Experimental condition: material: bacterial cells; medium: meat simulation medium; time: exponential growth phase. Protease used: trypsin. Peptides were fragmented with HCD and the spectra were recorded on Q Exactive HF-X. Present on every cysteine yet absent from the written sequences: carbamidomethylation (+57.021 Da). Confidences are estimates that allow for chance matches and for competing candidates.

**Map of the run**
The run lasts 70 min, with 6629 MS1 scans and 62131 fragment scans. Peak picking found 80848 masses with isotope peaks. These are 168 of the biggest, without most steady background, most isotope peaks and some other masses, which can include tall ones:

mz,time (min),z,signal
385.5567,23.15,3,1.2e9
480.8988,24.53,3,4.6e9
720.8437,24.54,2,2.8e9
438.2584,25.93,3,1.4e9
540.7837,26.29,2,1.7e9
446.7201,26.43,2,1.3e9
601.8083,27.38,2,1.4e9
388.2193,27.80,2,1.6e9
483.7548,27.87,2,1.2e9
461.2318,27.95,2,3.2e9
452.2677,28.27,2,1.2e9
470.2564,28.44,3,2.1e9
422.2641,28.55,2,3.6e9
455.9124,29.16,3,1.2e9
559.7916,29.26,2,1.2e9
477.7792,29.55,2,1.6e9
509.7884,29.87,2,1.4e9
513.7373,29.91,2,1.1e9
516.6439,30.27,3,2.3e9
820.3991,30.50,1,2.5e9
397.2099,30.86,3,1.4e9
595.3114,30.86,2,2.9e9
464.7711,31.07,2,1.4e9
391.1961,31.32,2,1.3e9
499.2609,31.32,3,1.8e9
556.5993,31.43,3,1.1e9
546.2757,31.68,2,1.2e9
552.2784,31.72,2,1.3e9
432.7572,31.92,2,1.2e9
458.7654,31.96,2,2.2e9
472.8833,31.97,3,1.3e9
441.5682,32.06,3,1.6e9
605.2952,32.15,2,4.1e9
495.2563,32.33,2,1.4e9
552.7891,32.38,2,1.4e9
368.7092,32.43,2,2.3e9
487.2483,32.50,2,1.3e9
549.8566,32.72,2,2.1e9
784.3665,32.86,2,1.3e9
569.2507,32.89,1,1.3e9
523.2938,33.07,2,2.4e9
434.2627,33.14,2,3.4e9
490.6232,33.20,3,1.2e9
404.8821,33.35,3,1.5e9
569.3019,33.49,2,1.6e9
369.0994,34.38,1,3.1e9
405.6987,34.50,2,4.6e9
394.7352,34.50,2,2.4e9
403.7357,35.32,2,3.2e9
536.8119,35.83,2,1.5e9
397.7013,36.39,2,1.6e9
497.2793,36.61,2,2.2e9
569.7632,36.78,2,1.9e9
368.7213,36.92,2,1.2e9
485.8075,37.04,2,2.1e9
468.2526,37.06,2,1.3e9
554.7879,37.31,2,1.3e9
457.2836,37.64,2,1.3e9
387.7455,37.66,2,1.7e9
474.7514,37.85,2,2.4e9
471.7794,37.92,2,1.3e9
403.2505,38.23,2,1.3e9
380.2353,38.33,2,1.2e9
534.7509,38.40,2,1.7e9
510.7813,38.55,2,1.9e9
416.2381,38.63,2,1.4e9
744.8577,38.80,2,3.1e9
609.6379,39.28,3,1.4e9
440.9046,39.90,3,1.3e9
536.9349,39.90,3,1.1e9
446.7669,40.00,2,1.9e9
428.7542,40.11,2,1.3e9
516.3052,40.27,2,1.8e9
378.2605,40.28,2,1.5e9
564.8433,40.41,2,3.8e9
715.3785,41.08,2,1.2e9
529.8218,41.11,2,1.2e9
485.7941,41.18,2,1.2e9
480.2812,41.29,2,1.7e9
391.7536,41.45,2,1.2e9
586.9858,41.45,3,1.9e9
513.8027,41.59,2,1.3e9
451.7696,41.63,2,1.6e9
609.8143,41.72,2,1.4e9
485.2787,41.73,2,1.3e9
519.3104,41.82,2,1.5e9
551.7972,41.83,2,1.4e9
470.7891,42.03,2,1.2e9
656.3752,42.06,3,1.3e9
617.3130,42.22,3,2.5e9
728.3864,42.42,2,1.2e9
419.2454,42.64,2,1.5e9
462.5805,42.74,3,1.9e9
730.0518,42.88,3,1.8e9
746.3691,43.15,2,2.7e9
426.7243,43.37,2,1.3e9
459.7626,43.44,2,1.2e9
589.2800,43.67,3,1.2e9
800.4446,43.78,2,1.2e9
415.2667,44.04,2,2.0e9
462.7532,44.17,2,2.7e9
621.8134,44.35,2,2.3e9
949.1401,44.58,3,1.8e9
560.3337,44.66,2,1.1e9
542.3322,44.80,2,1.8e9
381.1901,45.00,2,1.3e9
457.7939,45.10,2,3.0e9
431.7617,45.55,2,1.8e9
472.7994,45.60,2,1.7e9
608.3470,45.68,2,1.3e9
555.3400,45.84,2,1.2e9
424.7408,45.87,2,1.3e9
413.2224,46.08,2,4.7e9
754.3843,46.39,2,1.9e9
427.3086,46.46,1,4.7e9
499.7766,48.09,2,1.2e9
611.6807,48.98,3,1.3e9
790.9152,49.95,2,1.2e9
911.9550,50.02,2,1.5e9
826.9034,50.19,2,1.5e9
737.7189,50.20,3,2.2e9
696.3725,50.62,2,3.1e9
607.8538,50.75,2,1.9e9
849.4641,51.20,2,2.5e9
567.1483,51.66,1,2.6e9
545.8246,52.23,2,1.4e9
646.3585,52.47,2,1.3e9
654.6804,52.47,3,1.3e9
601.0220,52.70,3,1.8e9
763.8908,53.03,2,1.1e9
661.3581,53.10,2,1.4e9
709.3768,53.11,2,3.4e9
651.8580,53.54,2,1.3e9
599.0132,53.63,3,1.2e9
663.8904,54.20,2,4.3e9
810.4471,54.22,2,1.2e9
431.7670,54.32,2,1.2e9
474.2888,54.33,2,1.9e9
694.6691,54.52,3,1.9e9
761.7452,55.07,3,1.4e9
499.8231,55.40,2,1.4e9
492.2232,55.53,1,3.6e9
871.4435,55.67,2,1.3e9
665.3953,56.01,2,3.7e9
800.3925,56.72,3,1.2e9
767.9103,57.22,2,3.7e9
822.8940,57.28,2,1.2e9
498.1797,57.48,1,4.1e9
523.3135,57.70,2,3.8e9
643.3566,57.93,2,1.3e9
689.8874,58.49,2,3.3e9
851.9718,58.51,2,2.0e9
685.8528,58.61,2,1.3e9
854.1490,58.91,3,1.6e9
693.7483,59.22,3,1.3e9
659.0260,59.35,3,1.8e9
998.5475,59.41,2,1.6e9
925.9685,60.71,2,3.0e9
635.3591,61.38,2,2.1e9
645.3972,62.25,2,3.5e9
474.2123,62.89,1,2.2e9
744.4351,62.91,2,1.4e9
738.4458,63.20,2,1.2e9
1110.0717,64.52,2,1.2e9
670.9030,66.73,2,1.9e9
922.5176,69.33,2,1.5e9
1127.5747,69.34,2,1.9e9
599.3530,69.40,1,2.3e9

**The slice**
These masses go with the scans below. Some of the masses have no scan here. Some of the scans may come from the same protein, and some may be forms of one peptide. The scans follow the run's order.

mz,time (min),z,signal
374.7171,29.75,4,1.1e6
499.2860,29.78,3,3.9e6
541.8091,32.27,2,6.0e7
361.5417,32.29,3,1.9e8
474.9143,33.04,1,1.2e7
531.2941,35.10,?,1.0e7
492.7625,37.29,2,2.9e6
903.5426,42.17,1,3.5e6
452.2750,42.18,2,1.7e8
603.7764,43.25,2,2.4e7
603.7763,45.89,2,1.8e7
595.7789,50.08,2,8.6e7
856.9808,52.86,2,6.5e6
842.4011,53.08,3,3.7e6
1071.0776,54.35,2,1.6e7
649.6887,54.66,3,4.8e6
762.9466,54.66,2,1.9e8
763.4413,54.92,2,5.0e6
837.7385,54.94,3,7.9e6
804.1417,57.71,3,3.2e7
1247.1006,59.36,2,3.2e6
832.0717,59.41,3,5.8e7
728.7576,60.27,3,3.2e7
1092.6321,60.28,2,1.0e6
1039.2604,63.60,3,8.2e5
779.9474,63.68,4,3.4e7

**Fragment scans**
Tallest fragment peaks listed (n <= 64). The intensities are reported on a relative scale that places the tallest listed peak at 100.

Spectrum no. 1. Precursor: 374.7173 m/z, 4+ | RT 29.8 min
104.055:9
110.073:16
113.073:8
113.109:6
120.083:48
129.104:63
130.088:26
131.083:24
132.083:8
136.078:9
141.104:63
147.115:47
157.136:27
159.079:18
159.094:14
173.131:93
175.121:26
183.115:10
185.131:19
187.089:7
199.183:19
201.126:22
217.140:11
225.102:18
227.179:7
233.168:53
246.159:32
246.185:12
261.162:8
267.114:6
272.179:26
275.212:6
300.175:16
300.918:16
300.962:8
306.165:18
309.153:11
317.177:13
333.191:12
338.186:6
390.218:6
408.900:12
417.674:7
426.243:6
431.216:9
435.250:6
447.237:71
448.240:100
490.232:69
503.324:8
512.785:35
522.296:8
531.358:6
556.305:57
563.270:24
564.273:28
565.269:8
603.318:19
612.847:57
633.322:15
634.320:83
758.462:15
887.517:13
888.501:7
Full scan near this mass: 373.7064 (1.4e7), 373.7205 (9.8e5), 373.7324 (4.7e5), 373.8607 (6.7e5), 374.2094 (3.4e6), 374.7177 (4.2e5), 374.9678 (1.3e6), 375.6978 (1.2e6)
Explained peaks: {"147.12": "y1", "246.19": "y2", "173.13": "y3^2", "758.46": "y7", "512.79": "y9^2", "556.31": "y10^2", "612.85": "y11^2", "408.90": "y11^3", "159.08": "b2", "129.10": "y1-H2O", "130.09": "y1-NH3", "435.25": "y8-H2O^2", "131.08": "a2", "338.19": "LSH internal", "110.07": "Imm-H"}
Top hit: ASLLSHEGKNNVVK - 0.99
Protein: Beta sliding clamp (dnaN, A0AAW9JT78)

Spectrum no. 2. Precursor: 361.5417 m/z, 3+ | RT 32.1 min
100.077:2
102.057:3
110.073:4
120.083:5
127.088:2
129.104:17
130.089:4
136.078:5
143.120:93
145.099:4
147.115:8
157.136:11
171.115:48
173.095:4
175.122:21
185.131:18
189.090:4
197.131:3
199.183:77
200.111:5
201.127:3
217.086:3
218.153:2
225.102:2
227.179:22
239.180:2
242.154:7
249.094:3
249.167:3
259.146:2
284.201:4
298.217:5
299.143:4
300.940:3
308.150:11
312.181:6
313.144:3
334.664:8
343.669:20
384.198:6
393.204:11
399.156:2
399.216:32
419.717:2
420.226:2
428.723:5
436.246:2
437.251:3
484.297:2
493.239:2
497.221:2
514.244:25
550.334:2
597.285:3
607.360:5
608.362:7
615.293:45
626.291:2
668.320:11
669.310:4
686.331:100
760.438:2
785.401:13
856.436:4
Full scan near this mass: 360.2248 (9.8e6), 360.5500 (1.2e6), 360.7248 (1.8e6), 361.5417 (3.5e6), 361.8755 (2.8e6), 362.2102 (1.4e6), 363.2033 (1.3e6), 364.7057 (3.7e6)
Explained peaks: {"175.12": "y1", "312.18": "y2", "399.22": "y3", "200.11": "y3^2", "514.24": "y4", "615.29": "y5", "308.15": "y5^2", "686.33": "y6", "343.67": "y6^2", "785.40": "y7", "393.20": "y7^2", "856.44": "y8", "428.72": "y8^2", "227.18": "b2", "298.22": "b3", "497.22": "y4-NH3", "597.29": "y5-H2O", "299.14": "y5-H2O^2", "668.32": "y6-H2O", "669.31": "y6-NH3", "334.66": "y6-H2O^2", "384.20": "y7-H2O^2", "419.72": "y8-H2O^2", "199.18": "a2", "143.12": "AV-CO internal", "145.10": "AT-CO internal", "157.14": "LA-CO internal", "171.12": "AV internal", "173.10": "AT internal", "185.13": "LA internal", "189.09": "TD-CO internal", "217.09": "TD internal", "225.10": "SH internal", "242.15": "AVA internal", "284.20": "LAV internal", "110.07": "Imm-H"}
Top hit: LLAVATDSHR - 0.99
Protein: Beta sliding clamp (dnaN, A0AAW9JT78)

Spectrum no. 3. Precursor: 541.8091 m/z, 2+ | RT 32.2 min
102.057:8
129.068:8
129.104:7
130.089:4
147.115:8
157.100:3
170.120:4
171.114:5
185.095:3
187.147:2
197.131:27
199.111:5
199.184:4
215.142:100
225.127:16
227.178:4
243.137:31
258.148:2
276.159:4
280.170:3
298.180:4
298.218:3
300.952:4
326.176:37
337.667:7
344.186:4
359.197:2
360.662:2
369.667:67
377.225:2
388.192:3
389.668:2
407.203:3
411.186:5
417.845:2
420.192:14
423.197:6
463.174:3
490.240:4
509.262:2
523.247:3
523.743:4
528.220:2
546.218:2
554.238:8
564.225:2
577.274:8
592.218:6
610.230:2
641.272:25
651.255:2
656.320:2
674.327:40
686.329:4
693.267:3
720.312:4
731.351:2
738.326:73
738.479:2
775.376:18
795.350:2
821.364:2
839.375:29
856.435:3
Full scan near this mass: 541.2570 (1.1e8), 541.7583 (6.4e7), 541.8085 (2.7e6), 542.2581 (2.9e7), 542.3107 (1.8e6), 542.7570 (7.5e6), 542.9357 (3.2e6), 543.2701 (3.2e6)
Same neutral mass as scan 2, in a different charge state and at about the same time. Recurring here: scan 2's b2, b3, y6 and y8.
Explained peaks: {"686.33": "y6", "856.44": "y8", "227.18": "b2", "298.22": "b3", "199.18": "a2"}
Top hit: LLAVATDSHR - 0.85
Protein: Beta sliding clamp (dnaN, A0AAW9JT78)

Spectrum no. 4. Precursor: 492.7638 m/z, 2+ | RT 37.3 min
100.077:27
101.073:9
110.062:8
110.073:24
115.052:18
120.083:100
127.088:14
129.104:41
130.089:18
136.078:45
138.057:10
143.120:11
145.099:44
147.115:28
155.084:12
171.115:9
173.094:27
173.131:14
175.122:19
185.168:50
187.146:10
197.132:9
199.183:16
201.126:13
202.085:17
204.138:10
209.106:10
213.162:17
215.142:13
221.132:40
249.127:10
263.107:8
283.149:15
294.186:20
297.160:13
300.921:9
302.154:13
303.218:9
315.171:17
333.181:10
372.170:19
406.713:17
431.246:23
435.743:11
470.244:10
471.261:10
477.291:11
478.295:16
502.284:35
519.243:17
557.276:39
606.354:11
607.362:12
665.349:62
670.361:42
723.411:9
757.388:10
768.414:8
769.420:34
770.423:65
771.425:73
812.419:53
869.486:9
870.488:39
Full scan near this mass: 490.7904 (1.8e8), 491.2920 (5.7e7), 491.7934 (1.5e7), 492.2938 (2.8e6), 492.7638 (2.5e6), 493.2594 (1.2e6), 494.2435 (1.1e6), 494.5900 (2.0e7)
Explained peaks: {"147.12": "y1", "204.14": "y2", "333.18": "y3", "470.24": "y4", "557.28": "y5", "670.36": "y6", "870.49": "y8", "435.74": "y8^2", "115.05": "b1", "202.09": "b2", "315.17": "b3", "129.10": "y1-H2O", "130.09": "y1-NH3", "297.16": "b3-H2O", "110.07": "Imm-H"}
Top hit: [+43.0058]-ASLLSHEGK - 0.80
Protein: Beta sliding clamp (dnaN, A0AAW9JT78), if the peptide is right

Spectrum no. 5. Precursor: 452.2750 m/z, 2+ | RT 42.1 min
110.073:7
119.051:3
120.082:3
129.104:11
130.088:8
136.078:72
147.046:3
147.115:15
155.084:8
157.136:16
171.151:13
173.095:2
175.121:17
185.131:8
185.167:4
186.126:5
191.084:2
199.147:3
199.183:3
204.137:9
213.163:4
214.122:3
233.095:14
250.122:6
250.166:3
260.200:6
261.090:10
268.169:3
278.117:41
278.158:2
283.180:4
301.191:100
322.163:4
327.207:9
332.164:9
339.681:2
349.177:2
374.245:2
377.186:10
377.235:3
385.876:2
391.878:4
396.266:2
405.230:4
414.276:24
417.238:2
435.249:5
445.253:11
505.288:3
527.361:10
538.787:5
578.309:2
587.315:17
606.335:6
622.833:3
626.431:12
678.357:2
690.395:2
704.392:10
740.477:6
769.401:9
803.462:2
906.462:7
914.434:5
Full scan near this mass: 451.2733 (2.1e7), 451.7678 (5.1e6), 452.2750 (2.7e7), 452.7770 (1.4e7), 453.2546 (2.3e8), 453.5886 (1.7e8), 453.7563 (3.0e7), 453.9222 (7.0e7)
Explained peaks: {"147.12": "y1", "204.14": "y2", "301.19": "y3", "414.28": "y4", "527.36": "y5", "626.43": "y6", "740.48": "y7", "278.12": "b2", "377.19": "b3", "129.10": "y1-H2O", "130.09": "y1-NH3", "186.13": "y2-H2O", "283.18": "y3-H2O", "396.27": "y4-H2O", "261.09": "b2-NH3", "250.12": "a2", "155.08": "PG internal", "185.17": "VI-CO internal", "213.16": "VI internal", "214.12": "NV internal", "268.17": "IPG internal", "327.21": "NVI internal", "136.08": "Imm-Y"}
Top hit: YNVIIPGK - 0.99
Protein: Beta sliding clamp (dnaN, A0AAW9JT78)

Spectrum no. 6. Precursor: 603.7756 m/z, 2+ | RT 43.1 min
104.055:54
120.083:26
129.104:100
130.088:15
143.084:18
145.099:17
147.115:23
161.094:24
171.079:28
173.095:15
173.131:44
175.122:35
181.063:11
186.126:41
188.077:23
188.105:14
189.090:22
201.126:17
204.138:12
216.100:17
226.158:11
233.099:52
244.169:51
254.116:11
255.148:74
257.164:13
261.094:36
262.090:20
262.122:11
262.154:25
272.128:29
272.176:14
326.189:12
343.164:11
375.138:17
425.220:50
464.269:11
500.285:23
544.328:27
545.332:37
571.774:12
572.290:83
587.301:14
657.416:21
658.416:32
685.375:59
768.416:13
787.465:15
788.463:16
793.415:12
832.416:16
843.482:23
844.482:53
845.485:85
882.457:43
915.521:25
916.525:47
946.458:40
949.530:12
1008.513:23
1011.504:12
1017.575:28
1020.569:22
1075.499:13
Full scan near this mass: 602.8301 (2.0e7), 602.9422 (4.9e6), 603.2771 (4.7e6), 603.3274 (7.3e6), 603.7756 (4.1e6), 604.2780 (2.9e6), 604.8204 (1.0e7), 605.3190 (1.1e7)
Explained peaks: {"175.12": "y1", "262.15": "y2", "425.22": "y3", "572.29": "y4", "685.38": "y5", "832.42": "y6", "946.46": "y7", "1075.50": "y8", "261.09": "b2", "375.14": "b3", "768.42": "y6-CH4SO", "882.46": "y7-CH4SO", "1011.50": "y8-CH4SO", "233.10": "a2", "571.77": "prec-CH4SO^2", "104.06": "Imm-M", "120.08": "Imm-F"}
Top hit: MENM[+15.9949]LFYSR - 0.99
Protein: Beta sliding clamp (dnaN, A0AAW9JT78)

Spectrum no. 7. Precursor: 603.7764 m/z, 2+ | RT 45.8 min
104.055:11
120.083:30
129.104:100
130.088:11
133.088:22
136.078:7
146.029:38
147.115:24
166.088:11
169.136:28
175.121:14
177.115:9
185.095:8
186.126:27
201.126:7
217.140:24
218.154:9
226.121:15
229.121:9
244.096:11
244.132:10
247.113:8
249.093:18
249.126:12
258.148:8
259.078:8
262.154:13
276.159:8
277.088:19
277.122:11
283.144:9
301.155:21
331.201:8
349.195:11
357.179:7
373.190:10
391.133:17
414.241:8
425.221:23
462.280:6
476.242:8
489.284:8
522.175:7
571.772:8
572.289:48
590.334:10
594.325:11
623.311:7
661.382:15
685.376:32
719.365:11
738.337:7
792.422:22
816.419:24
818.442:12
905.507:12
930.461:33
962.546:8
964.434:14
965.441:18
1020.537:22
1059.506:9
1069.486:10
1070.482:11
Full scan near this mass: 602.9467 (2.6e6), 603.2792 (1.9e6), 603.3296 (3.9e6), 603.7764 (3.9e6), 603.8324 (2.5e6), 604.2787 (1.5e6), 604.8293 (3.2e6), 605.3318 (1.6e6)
The same precursor as scan 6, but 3 min later. A modification may sit on another residue here, which would move the fragments between the two sites. The peaks in common include that scan's y1, y2, y3, y4 and y5.
Explained peaks: {"175.12": "y1", "262.15": "y2", "425.22": "y3", "572.29": "y4", "685.38": "y5", "816.42": "y6", "930.46": "y7", "1059.51": "y8", "277.09": "b2", "391.13": "b3", "522.18": "b4", "259.08": "b2-H2O", "249.09": "a2", "571.77": "prec-CH4SO^2", "104.06": "Imm-M", "120.08": "Imm-F", "136.08": "Imm-Y"}
Top hit: M[+15.9949]ENMLFYSR - 0.99
Protein: Beta sliding clamp (dnaN, A0AAW9JT78)
Likely also present: GKDIMAQIMAK, charge 2, m/z 603.33; its peaks: y1 147.12, b2 186.13, y2 218.15, b3 301.16, y3 349.20, b4 414.24, y4 462.28, y6 661.38, y7 792.42, y8 905.51, y9 1020.54

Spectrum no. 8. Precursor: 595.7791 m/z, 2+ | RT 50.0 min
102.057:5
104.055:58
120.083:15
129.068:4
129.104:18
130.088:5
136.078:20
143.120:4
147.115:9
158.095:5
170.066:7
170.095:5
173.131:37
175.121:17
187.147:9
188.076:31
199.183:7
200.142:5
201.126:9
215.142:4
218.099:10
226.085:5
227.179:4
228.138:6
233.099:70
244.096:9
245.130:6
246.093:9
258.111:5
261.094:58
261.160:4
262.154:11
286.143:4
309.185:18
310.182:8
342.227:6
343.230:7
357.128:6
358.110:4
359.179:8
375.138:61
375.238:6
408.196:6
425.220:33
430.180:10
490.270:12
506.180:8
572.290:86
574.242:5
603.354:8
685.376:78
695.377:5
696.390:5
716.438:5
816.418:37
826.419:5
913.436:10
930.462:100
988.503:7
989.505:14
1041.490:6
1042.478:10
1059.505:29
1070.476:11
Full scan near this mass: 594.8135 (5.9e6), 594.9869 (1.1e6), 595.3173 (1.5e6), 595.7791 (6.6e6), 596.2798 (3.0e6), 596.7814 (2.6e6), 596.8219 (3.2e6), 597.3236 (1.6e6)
Relative to scan 6, the neutral mass is about 15.99 Da lighter. Shared peaks include that scan's b2, b3, y1, y2, y3, y4 and y5. Moved by the same mass: scan 6's y6 to 816.42, y7 to 930.46, y8 to 1059.51.
Explained peaks: {"175.12": "y1", "262.15": "y2", "425.22": "y3", "572.29": "y4", "685.38": "y5", "816.42": "y6", "930.46": "y7", "1059.51": "y8", "261.09": "b2", "375.14": "b3", "506.18": "b4", "158.10": "y1-NH3", "245.13": "y2-NH3", "408.20": "y3-NH3", "913.44": "y7-NH3", "1041.49": "y8-H2O", "1042.48": "y8-NH3", "357.13": "b3-H2O", "358.11": "b3-NH3", "233.10": "a2", "218.10": "NM-CO internal", "226.09": "EN-H2O internal", "244.10": "EN internal", "246.09": "NM internal", "359.18": "NML internal", "102.06": "Imm-E", "104.06": "Imm-M", "120.08": "Imm-F", "136.08": "Imm-Y"}
Top hit: MENMLFYSR - 0.99
Protein: Beta sliding clamp (dnaN, A0AAW9JT78)

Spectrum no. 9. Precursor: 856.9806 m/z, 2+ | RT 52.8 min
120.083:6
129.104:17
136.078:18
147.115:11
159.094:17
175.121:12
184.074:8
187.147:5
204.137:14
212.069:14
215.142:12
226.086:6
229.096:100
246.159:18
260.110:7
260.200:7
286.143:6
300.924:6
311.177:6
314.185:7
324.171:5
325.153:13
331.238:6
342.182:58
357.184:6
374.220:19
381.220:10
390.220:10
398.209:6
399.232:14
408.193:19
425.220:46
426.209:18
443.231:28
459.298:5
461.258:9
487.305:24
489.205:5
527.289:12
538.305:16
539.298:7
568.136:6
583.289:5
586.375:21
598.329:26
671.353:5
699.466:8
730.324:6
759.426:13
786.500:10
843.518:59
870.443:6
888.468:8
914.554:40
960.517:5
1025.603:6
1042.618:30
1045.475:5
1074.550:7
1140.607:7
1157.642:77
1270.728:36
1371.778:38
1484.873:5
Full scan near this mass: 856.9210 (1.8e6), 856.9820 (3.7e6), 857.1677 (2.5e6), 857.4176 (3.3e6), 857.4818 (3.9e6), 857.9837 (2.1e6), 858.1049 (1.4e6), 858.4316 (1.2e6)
Explained peaks: {"175.12": "y1", "246.16": "y2", "374.22": "y3", "487.31": "y4", "586.38": "y5", "699.47": "y6", "786.50": "y7", "843.52": "y8", "914.55": "y9", "1042.62": "y10", "1157.64": "y11", "1270.73": "y12", "1371.78": "y13", "1484.87": "y14", "229.10": "b2", "342.18": "b3", "443.23": "b4", "870.44": "b8", "1140.61": "y11-NH3", "212.07": "b2-NH3", "324.17": "b3-H2O", "325.15": "b3-NH3", "425.22": "b4-H2O", "426.21": "b4-NH3", "538.31": "b5-H2O", "314.19": "a3", "187.15": "LT-CO internal", "215.14": "LT internal", "357.18": "IDQ internal"}
Top hit: NNLTIDQAGSIVLQAR - 0.99
Protein: Beta sliding clamp (dnaN, A0AAW9JT78)

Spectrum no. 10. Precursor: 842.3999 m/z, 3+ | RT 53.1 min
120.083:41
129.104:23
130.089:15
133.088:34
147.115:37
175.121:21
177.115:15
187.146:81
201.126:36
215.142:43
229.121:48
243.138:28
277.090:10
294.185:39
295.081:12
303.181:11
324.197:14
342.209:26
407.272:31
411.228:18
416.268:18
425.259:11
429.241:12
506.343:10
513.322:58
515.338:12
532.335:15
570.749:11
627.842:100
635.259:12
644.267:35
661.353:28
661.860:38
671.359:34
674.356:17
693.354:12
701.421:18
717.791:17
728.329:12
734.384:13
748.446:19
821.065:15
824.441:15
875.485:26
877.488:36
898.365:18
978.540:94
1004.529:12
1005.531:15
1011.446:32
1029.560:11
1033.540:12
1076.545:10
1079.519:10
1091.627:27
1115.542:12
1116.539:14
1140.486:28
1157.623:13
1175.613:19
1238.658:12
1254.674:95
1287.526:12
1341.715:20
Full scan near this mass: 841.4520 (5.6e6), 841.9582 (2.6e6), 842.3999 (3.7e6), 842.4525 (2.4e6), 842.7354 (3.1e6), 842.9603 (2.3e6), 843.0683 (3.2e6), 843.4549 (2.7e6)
Explained peaks: {"147.12": "y1", "294.19": "y2", "407.27": "y3", "506.34": "y4", "748.45": "y6", "877.49": "y7", "978.54": "y8", "1091.63": "y9", "1238.66": "y10", "693.35": "y11^2", "215.14": "b2", "898.37": "b8", "1011.45": "b9", "1140.49": "b10", "570.75": "b10^2", "1287.53": "b11", "644.27": "b11^2", "717.79": "b12^2", "129.10": "y1-H2O", "130.09": "y1-NH3", "661.35": "y11-CH4SO^2", "635.26": "b11-H2O^2", "187.15": "a2", "821.07": "prec-CH4SO^3", "243.14": "IE internal", "277.09": "EM[+15.9949] internal", "295.08": "M[+15.9949]M[+15.9949] internal", "120.08": "Imm-F", "661.86": "y11-CH4SO^2 iso1"}
Top hit: TLDDSHDNIEM[+15.9949]M[+15.9949]ITENQVLFK - 0.99
Protein: Beta sliding clamp (dnaN, A0AAW9JT78)
Likely also present: EVLSPGANDVWVIQR, charge 2, m/z 841.96; its peaks: y1 175.12, b2 229.12, y2 303.18, b3 342.21, y3 416.27, b4 429.24, y4 515.34, y5 701.42, y8 1029.56, y10 1157.62, y11 1254.67, y12 1341.72

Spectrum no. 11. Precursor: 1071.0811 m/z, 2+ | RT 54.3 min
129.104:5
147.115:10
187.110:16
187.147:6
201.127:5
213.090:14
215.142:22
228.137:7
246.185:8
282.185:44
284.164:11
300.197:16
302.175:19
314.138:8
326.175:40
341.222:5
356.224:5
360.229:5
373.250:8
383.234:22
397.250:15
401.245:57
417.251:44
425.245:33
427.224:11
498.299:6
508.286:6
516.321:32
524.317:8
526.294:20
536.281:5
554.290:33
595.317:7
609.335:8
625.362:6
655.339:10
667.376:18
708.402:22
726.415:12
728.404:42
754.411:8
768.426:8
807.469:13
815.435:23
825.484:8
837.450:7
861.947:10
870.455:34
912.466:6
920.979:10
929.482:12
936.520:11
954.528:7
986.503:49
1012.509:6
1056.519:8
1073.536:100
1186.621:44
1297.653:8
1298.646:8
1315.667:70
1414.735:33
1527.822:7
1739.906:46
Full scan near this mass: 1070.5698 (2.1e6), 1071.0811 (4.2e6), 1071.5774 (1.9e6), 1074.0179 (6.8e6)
Explained peaks: {"147.12": "y1", "246.19": "y2", "360.23": "y3", "417.25": "y4", "516.32": "y5", "728.40": "y7", "815.44": "y8", "929.48": "y9", "986.50": "y10", "1073.54": "y11", "1186.62": "y12", "1315.67": "y13", "1414.74": "y14", "1527.82": "y15", "1739.91": "y17", "870.46": "y17^2", "920.98": "y18^2", "187.11": "b2", "300.20": "b3", "401.25": "b4", "498.30": "b5", "726.42": "b7", "825.48": "b8", "954.53": "b9", "129.10": "y1-H2O", "1056.52": "y11-NH3", "1297.65": "y13-H2O", "1298.65": "y13-NH3", "861.95": "y17-NH3^2", "912.47": "y18-NH3^2", "282.19": "b3-H2O", "383.23": "b4-H2O", "595.32": "b6-H2O", "708.40": "b7-H2O", "807.47": "b8-H2O", "936.52": "b9-H2O", "373.25": "a4", "187.15": "IT-CO internal", "201.13": "SI internal", "213.09": "PD internal", "215.14": "IT internal", "284.16": "SIT-H2O internal", "302.18": "SIT internal", "314.14": "TPD internal", "326.18": "PDL internal", "425.25": "PDLV internal", "427.22": "ITPD internal", "554.29": "PDLVE internal", "667.38": "PDLVEI internal"}
Top hit: VSITPDLVEISGNSPDVGNVK with an M+1 precursor - 0.99
Protein: Beta sliding clamp (dnaN, A0AAW9JT78)

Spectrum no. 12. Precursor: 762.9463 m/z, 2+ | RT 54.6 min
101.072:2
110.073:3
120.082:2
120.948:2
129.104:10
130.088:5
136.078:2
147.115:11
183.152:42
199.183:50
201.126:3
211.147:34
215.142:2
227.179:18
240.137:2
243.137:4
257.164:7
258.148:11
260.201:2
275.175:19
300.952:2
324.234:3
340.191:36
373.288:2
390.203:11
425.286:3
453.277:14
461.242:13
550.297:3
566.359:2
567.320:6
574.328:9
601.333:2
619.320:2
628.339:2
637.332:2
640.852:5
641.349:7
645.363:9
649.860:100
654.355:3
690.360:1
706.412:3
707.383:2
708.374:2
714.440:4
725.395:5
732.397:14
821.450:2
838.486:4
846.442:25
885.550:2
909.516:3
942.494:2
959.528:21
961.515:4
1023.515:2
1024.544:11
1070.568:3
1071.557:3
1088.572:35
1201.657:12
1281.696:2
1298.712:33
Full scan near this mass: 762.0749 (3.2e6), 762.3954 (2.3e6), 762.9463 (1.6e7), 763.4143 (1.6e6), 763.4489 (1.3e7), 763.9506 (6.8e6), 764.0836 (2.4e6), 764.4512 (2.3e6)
Explained peaks: {"147.12": "y1", "275.18": "y2", "390.20": "y3", "461.24": "y4", "574.33": "y5", "645.36": "y6", "732.40": "y7", "846.44": "y8", "959.53": "y9", "1088.57": "y10", "1201.66": "y11", "601.33": "y11^2", "1298.71": "y12", "649.86": "y12^2", "227.18": "b2", "324.23": "b3", "566.36": "b5", "129.10": "y1-H2O", "130.09": "y1-NH3", "257.16": "y2-H2O", "258.15": "y2-NH3", "628.34": "y6-NH3", "942.49": "y9-NH3", "1070.57": "y10-H2O", "1281.70": "y12-NH3", "640.85": "y12-H2O^2", "641.35": "y12-NH3^2", "199.18": "a2", "183.15": "IP-CO internal", "211.15": "IP internal", "215.14": "LE-CO internal", "243.14": "LE internal", "340.19": "PLE internal", "453.28": "IPLE internal", "567.32": "PLELN internal", "654.36": "PLELNS internal", "101.07": "Imm-Q"}
Top hit: IIPLELNSALADQK - 0.99
Protein: Beta sliding clamp (dnaN, A0AAW9JT78)

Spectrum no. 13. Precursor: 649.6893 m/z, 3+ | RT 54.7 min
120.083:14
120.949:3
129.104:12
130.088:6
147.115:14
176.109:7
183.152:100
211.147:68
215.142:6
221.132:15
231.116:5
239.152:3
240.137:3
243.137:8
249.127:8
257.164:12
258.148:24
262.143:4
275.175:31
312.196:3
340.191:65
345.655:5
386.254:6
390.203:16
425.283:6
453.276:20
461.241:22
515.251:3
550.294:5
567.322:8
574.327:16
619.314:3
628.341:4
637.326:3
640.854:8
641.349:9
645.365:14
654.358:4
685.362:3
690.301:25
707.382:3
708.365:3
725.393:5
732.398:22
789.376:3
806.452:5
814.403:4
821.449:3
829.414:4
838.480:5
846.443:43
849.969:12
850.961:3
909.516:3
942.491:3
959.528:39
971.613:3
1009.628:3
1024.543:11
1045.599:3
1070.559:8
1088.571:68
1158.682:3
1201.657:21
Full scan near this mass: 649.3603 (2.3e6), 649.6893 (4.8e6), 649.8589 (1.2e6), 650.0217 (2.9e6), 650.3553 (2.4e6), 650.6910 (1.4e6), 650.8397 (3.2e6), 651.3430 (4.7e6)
Explained peaks: {"147.12": "y1", "262.14": "y2", "690.30": "y6", "345.66": "y6^2", "789.38": "y7", "806.45": "y14^2", "849.97": "y15^2", "249.13": "b2", "1045.60": "b9", "1158.68": "b10", "129.10": "y1-H2O", "130.09": "y1-NH3", "231.12": "b2-H2O", "221.13": "a2", "120.08": "Imm-F"}
Top hit: FTSPVRPFILVPSEDDK - 0.90
Protein: Beta sliding clamp (dnaN, A0AAW9JT78)

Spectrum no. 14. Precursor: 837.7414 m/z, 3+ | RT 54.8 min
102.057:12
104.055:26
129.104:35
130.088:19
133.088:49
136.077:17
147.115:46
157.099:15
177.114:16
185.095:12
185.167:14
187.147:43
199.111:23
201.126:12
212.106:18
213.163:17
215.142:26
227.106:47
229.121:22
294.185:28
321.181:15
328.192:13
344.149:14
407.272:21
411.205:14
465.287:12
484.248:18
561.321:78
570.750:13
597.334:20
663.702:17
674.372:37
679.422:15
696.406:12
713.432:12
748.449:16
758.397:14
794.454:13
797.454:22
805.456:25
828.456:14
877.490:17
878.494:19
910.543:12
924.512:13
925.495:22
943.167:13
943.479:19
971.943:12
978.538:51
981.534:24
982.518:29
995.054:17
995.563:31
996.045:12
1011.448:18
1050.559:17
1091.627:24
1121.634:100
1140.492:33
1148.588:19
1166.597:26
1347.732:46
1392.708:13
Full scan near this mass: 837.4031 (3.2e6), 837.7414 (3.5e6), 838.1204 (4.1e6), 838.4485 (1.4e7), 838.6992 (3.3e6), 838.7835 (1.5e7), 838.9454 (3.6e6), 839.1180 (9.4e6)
Explained peaks: {"147.12": "y1", "294.19": "y2", "407.27": "y3", "748.45": "y6", "877.49": "y7", "978.54": "y8", "1091.63": "y9", "215.14": "b2", "1011.45": "b9", "1140.49": "b10", "570.75": "b10^2", "129.10": "y1-H2O", "130.09": "y1-NH3", "187.15": "a2", "344.15": "LDD internal", "102.06": "Imm-E", "104.06": "Imm-M", "878.49": "y7 iso1"}
Top hit: TLDDSHDNIEMM[+15.9949]ITENQVLFK with an M+2 precursor - 0.55 / TLDDSHDNIEM[+15.9949]MITENQVLFK with an M+2 precursor - 0.40
Protein: Beta sliding clamp (dnaN, A0AAW9JT78)

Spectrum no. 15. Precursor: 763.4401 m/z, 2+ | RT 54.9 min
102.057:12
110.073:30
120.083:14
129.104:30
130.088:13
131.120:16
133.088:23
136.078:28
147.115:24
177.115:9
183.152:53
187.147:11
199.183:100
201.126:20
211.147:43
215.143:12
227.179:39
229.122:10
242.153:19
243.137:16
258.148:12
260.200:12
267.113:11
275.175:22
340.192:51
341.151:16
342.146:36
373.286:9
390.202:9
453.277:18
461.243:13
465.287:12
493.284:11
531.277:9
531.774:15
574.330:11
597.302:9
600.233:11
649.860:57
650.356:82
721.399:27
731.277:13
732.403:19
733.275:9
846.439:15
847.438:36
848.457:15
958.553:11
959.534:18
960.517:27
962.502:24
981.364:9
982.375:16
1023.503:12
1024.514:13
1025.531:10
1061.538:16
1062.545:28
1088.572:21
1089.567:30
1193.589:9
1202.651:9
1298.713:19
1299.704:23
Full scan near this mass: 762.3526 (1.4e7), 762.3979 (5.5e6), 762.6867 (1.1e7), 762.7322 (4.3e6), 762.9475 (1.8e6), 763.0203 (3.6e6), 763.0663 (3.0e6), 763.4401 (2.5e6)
Against scan 12, the neutral mass is about 0.99 Da heavier. Recurring here: that scan's b2, y1, y2, y3, y4, y5 and y7. Shifted by that mass: scan 12's y8 to 847.44, y9 to 960.52, y10 to 1089.57, y11 to 1202.65, y12 to 1299.70.
Explained peaks: {"147.12": "y1", "275.18": "y2", "390.20": "y3", "461.24": "y4", "574.33": "y5", "732.40": "y7", "847.44": "y8", "960.52": "y9", "1089.57": "y10", "1202.65": "y11", "1299.70": "y12", "650.36": "y12^2", "227.18": "b2", "129.10": "y1-H2O", "130.09": "y1-NH3", "258.15": "y2-NH3", "199.18": "a2", "340.19": "PLE internal", "453.28": "IPLE internal", "102.06": "Imm-E"}
Top hit: IIPLELN[+0.9840]SALADQK - 0.98
Protein: Beta sliding clamp (dnaN, A0AAW9JT78)

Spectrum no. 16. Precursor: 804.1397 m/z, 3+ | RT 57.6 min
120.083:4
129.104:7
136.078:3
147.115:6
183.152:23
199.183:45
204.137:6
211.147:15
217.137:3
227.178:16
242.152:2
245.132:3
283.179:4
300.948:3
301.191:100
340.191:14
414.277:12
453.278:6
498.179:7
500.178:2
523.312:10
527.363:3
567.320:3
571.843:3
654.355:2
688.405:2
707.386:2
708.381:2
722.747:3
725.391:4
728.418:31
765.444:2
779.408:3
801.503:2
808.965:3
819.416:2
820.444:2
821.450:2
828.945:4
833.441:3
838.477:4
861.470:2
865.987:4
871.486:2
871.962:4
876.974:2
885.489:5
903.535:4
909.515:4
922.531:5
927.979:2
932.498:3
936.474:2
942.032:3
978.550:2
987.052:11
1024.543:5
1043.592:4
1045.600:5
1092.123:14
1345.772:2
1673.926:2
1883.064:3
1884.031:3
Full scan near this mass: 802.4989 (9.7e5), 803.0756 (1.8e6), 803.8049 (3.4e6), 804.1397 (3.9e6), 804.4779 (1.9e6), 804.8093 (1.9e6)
Explained peaks: {"147.12": "y1", "204.14": "y2", "301.19": "y3", "414.28": "y4", "527.36": "y5", "903.54": "y8", "1345.77": "y12", "765.44": "y14^2", "808.97": "y15^2", "865.99": "y16^2", "922.53": "y17^2", "987.05": "y18^2", "1043.59": "y19^2", "1092.12": "y20^2", "728.42": "y20^3", "227.18": "b2", "1883.06": "b17", "942.03": "b17^2", "129.10": "y1-H2O", "283.18": "y3-H2O", "571.84": "y10-NH3^2", "199.18": "a2", "183.15": "IP-CO internal", "211.15": "IP internal", "340.19": "PLE internal", "453.28": "IPLE internal", "567.32": "PLELN internal", "654.36": "PLELNS internal", "136.08": "Imm-Y"}
Top hit: IIPLELNSALADQKYNVIIPGK with an M+1 precursor - 0.99
Protein: Beta sliding clamp (dnaN, A0AAW9JT78)

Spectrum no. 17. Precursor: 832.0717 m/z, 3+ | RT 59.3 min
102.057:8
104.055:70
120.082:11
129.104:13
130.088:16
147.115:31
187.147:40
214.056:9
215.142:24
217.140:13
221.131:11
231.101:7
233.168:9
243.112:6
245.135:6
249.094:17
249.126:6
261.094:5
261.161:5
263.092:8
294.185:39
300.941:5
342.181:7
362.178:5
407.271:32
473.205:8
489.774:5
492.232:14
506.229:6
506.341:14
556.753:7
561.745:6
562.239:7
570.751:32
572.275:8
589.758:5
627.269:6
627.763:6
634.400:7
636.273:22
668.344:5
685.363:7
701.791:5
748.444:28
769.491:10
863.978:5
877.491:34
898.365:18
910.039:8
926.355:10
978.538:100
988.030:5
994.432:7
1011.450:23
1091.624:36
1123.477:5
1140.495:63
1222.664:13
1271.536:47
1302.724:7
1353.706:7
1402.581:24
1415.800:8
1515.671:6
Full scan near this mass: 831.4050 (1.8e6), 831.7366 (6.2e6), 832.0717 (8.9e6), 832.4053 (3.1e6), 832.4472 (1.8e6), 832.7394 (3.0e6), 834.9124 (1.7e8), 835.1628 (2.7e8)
Explained peaks: {"147.12": "y1", "294.19": "y2", "407.27": "y3", "506.34": "y4", "634.40": "y5", "748.44": "y6", "877.49": "y7", "978.54": "y8", "489.77": "y8^2", "1091.62": "y9", "1222.66": "y10", "1353.71": "y11", "215.14": "b2", "898.37": "b8", "1011.45": "b9", "506.23": "b9^2", "1140.50": "b10", "570.75": "b10^2", "1271.54": "b11", "636.27": "b11^2", "1402.58": "b12", "701.79": "b12^2", "1515.67": "b13", "994.43": "b17^2", "129.10": "y1-H2O", "130.09": "y1-NH3", "1123.48": "b10-NH3", "561.75": "b10-H2O^2", "562.24": "b10-NH3^2", "627.27": "b11-H2O^2", "627.76": "b11-NH3^2", "187.15": "a2", "217.14": "MI-CO internal", "231.10": "TE internal", "233.17": "LF-CO internal", "243.11": "NQ internal", "245.14": "MI internal", "261.09": "EM internal", "261.16": "LF internal", "263.09": "MM internal", "342.18": "NQV internal", "473.21": "TENQ internal", "102.06": "Imm-E", "104.06": "Imm-M", "120.08": "Imm-F"}
Top hit: TLDDSHDNIEMMITENQVLFK with an M+1 precursor - 0.99
Protein: Beta sliding clamp (dnaN, A0AAW9JT78)

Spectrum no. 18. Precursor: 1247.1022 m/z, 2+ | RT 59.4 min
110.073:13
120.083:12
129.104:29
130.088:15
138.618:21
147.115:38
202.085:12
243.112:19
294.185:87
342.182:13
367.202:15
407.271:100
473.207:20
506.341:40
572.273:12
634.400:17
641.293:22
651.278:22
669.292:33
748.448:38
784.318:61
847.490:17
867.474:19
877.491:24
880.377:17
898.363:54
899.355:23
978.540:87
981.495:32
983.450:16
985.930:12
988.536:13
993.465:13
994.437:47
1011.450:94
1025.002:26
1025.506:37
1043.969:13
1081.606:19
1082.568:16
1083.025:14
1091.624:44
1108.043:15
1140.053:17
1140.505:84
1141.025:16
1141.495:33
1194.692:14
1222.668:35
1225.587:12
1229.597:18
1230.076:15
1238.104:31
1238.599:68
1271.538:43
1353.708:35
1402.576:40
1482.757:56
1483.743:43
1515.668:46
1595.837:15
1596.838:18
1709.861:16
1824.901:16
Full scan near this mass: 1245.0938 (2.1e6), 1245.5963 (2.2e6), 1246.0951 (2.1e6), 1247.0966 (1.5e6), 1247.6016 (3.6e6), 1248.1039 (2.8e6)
Relative to scan 10, the neutral mass is about 31.99 Da lighter. Recurring here: scan 10's y1, y2, y3, y4, y6, y7, y8 and y9.
Explained peaks: {"147.12": "y1", "294.19": "y2", "407.27": "y3", "506.34": "y4", "634.40": "y5", "748.45": "y6", "877.49": "y7", "978.54": "y8", "1091.62": "y9", "1222.67": "y10", "1353.71": "y11", "1482.76": "y12", "1595.84": "y13", "1824.90": "y15", "981.50": "y16^2", "1025.00": "y17^2", "669.29": "b6", "784.32": "b7", "898.36": "b8", "1011.45": "b9", "1140.51": "b10", "1271.54": "b11", "1402.58": "b12", "1515.67": "b13", "994.44": "b17^2", "1043.97": "b18^2", "129.10": "y1-H2O", "130.09": "y1-NH3", "651.28": "b6-H2O", "985.93": "b17-NH3^2", "641.29": "a6", "983.45": "a9", "1238.10": "prec-H2O^2", "1238.60": "prec-NH3^2", "243.11": "NQ internal", "342.18": "NQV internal", "473.21": "TENQ internal", "110.07": "Imm-H", "120.08": "Imm-F", "1025.51": "y17^2 iso1", "1596.84": "y13 iso1"}
Top hit: TLDDSHDNIEMMITENQVLFK - 0.99
Protein: Beta sliding clamp (dnaN, A0AAW9JT78)

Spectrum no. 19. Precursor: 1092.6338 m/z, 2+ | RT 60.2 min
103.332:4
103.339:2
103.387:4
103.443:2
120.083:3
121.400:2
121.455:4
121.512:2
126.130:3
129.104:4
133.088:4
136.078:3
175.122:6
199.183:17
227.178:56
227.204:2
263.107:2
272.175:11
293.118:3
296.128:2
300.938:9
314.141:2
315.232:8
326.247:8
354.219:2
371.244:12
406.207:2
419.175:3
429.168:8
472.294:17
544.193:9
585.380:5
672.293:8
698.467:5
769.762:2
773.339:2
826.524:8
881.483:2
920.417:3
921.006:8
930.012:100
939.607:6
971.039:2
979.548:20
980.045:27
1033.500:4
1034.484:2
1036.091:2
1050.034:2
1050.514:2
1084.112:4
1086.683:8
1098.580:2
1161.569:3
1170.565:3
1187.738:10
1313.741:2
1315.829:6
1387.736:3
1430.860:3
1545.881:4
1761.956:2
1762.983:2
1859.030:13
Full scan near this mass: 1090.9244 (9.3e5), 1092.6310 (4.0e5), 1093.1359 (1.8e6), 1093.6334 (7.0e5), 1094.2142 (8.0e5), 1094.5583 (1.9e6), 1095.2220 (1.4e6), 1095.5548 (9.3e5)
Explained peaks: {"175.12": "y1", "371.24": "y3", "472.29": "y4", "585.38": "y5", "698.47": "y6", "826.52": "y7", "939.61": "y8", "1086.68": "y9", "1187.74": "y10", "1315.83": "y11", "1430.86": "y12", "1545.88": "y13", "1761.96": "y15", "881.48": "y15^2", "1859.03": "y16", "930.01": "y16^2", "979.55": "y17^2", "1036.09": "y18^2", "227.18": "b2", "326.25": "b3", "1098.58": "b10", "354.22": "y3-NH3", "921.01": "y16-H2O^2", "971.04": "y17-NH3^2", "199.18": "a2", "1084.11": "prec-NH3^2", "296.13": "PSE-H2O internal", "314.14": "PSE internal", "429.17": "PSED internal", "544.19": "PSEDD internal", "672.29": "PSEDDK internal", "120.08": "Imm-F", "980.05": "y17^2 iso1"}
Top hit: ILVPSEDDKTFIQLITPVR - 0.99
Protein: Beta sliding clamp (dnaN, A0AAW9JT78)

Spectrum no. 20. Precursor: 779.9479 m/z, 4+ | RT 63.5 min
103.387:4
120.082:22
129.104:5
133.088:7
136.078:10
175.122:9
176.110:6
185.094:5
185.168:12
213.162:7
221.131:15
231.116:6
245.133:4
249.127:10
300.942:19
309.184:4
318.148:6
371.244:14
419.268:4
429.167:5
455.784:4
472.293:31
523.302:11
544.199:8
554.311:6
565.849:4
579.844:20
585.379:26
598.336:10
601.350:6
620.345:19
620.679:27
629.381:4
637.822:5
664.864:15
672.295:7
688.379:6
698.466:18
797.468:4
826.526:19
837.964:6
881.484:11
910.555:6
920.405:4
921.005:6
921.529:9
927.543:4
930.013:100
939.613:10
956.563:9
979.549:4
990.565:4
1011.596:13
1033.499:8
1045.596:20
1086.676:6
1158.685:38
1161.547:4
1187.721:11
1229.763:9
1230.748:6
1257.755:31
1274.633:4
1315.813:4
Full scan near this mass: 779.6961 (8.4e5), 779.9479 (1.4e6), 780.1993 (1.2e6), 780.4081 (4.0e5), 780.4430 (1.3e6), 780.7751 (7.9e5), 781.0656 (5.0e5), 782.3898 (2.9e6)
Explained peaks: {"175.12": "y1", "371.24": "y3", "472.29": "y4", "585.38": "y5", "698.47": "y6", "826.53": "y7", "939.61": "y8", "1086.68": "y9", "1187.72": "y10", "1315.81": "y11", "837.96": "y14^2", "881.48": "y15^2", "930.01": "y16^2", "620.35": "y16^3", "979.55": "y17^2", "927.54": "y24^3", "956.56": "y25^3", "249.13": "b2", "688.38": "b6", "1045.60": "b9", "523.30": "b9^2", "1158.69": "b10", "579.84": "b10^2", "1257.76": "b11", "629.38": "b11^2", "921.01": "y16-H2O^2", "231.12": "b2-H2O", "318.15": "b3-H2O", "221.13": "a2", "1229.76": "a11", "185.09": "SP internal", "185.17": "LV-CO internal", "213.16": "LV internal", "245.13": "PF internal", "429.17": "PSED internal", "544.20": "PSEDD internal", "672.30": "PSEDDK internal", "120.08": "Imm-F", "620.68": "y16^3 iso1"}
Top hit: FTSPVRPFILVPSEDDKTFIQLITPVR with an M+1 precursor - 0.99
Protein: Beta sliding clamp (dnaN, A0AAW9JT78)

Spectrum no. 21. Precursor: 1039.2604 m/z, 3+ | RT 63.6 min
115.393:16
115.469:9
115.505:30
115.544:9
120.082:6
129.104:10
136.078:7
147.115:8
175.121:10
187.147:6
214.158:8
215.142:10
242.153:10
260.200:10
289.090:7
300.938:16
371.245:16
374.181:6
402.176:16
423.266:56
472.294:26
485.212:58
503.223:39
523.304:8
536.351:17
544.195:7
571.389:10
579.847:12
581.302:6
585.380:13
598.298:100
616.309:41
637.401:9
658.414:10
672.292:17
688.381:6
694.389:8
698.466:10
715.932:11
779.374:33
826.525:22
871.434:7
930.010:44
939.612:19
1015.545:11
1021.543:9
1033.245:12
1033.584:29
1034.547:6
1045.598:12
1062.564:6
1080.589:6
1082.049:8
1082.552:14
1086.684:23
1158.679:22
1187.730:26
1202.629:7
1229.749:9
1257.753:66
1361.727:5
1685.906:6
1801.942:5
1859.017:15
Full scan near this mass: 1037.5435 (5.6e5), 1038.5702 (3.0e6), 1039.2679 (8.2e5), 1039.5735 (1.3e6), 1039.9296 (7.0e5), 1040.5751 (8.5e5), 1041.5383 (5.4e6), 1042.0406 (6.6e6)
Compared with scan 19, this peptide measures about 931.51 Da heavier. Shared peaks include that scan's y5, y6, y7, y8, y9, y10, y16 and y16^2. Shifted by that mass: scan 19's b2 to 1158.68 (b10 here), b3 to 1257.75 (b11 here).
Explained peaks: {"175.12": "y1", "371.25": "y3", "472.29": "y4", "585.38": "y5", "698.47": "y6", "826.53": "y7", "939.61": "y8", "1086.68": "y9", "1187.73": "y10", "658.41": "y11^2", "715.93": "y12^2", "1859.02": "y16", "930.01": "y16^2", "688.38": "b6", "1045.60": "b9", "523.30": "b9^2", "1158.68": "b10", "579.85": "b10^2", "1257.75": "b11", "1685.91": "b15", "1015.55": "b18^2", "1033.58": "prec-NH3^3", "544.20": "PSEDD internal", "672.29": "PSEDDK internal", "120.08": "Imm-F"}
Top hit: FTSPVRPFILVPSEDDKTFIQLITPVR - 0.99
Protein: Beta sliding clamp (dnaN, A0AAW9JT78)

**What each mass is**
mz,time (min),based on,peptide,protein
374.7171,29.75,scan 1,ASLLSHEGKNNVVK,dnaN
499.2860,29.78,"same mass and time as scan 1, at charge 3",ASLLSHEGKNNVVK,dnaN
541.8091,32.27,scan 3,LLAVATDSHR,dnaN
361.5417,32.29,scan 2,LLAVATDSHR,dnaN
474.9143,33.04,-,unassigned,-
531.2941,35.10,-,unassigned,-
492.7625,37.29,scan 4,[+43.0058]-ASLLSHEGK (uncertain),"dnaN, if the peptide is right"
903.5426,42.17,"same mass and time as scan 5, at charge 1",YNVIIPGK,dnaN
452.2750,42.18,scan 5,YNVIIPGK,dnaN
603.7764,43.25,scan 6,MENM[+15.9949]LFYSR,dnaN
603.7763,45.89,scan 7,M[+15.9949]ENMLFYSR,dnaN
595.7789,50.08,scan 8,MENMLFYSR,dnaN
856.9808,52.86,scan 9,NNLTIDQAGSIVLQAR,dnaN
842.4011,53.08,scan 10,TLDDSHDNIEM[+15.9949]M[+15.9949]ITENQVLFK,dnaN
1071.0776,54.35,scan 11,VSITPDLVEISGNSPDVGNVK with an M+1 precursor,dnaN
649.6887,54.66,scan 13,FTSPVRPFILVPSEDDK,dnaN
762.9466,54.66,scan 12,IIPLELNSALADQK,dnaN
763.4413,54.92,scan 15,IIPLELN[+0.9840]SALADQK,dnaN
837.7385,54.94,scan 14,TLDDSHDNIEMM[+15.9949]ITENQVLFK with an M+2 precursor (site uncertain),dnaN
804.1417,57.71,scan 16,IIPLELNSALADQKYNVIIPGK with an M+1 precursor,dnaN
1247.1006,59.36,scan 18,TLDDSHDNIEMMITENQVLFK,dnaN
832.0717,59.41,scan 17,TLDDSHDNIEMMITENQVLFK with an M+1 precursor,dnaN
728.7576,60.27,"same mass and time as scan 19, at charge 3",ILVPSEDDKTFIQLITPVR,dnaN
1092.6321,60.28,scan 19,ILVPSEDDKTFIQLITPVR,dnaN
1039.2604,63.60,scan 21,FTSPVRPFILVPSEDDKTFIQLITPVR,dnaN
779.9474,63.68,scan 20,FTSPVRPFILVPSEDDKTFIQLITPVR with an M+1 precursor,dnaN

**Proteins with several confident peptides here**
- Scans 1, 2, 3, 5, 6, 7, 8, 9, 10, 11, 12, 13, 14, 15, 16, 17, 18, 19, 20 and 21: 12 peptides of Beta sliding clamp (dnaN, A0AAW9JT78). These scans cover residues 64-79, 173-182, 187-208, 216-245, 280-314 and 352-378 of its 380 residues. Scan 4 may belong here too.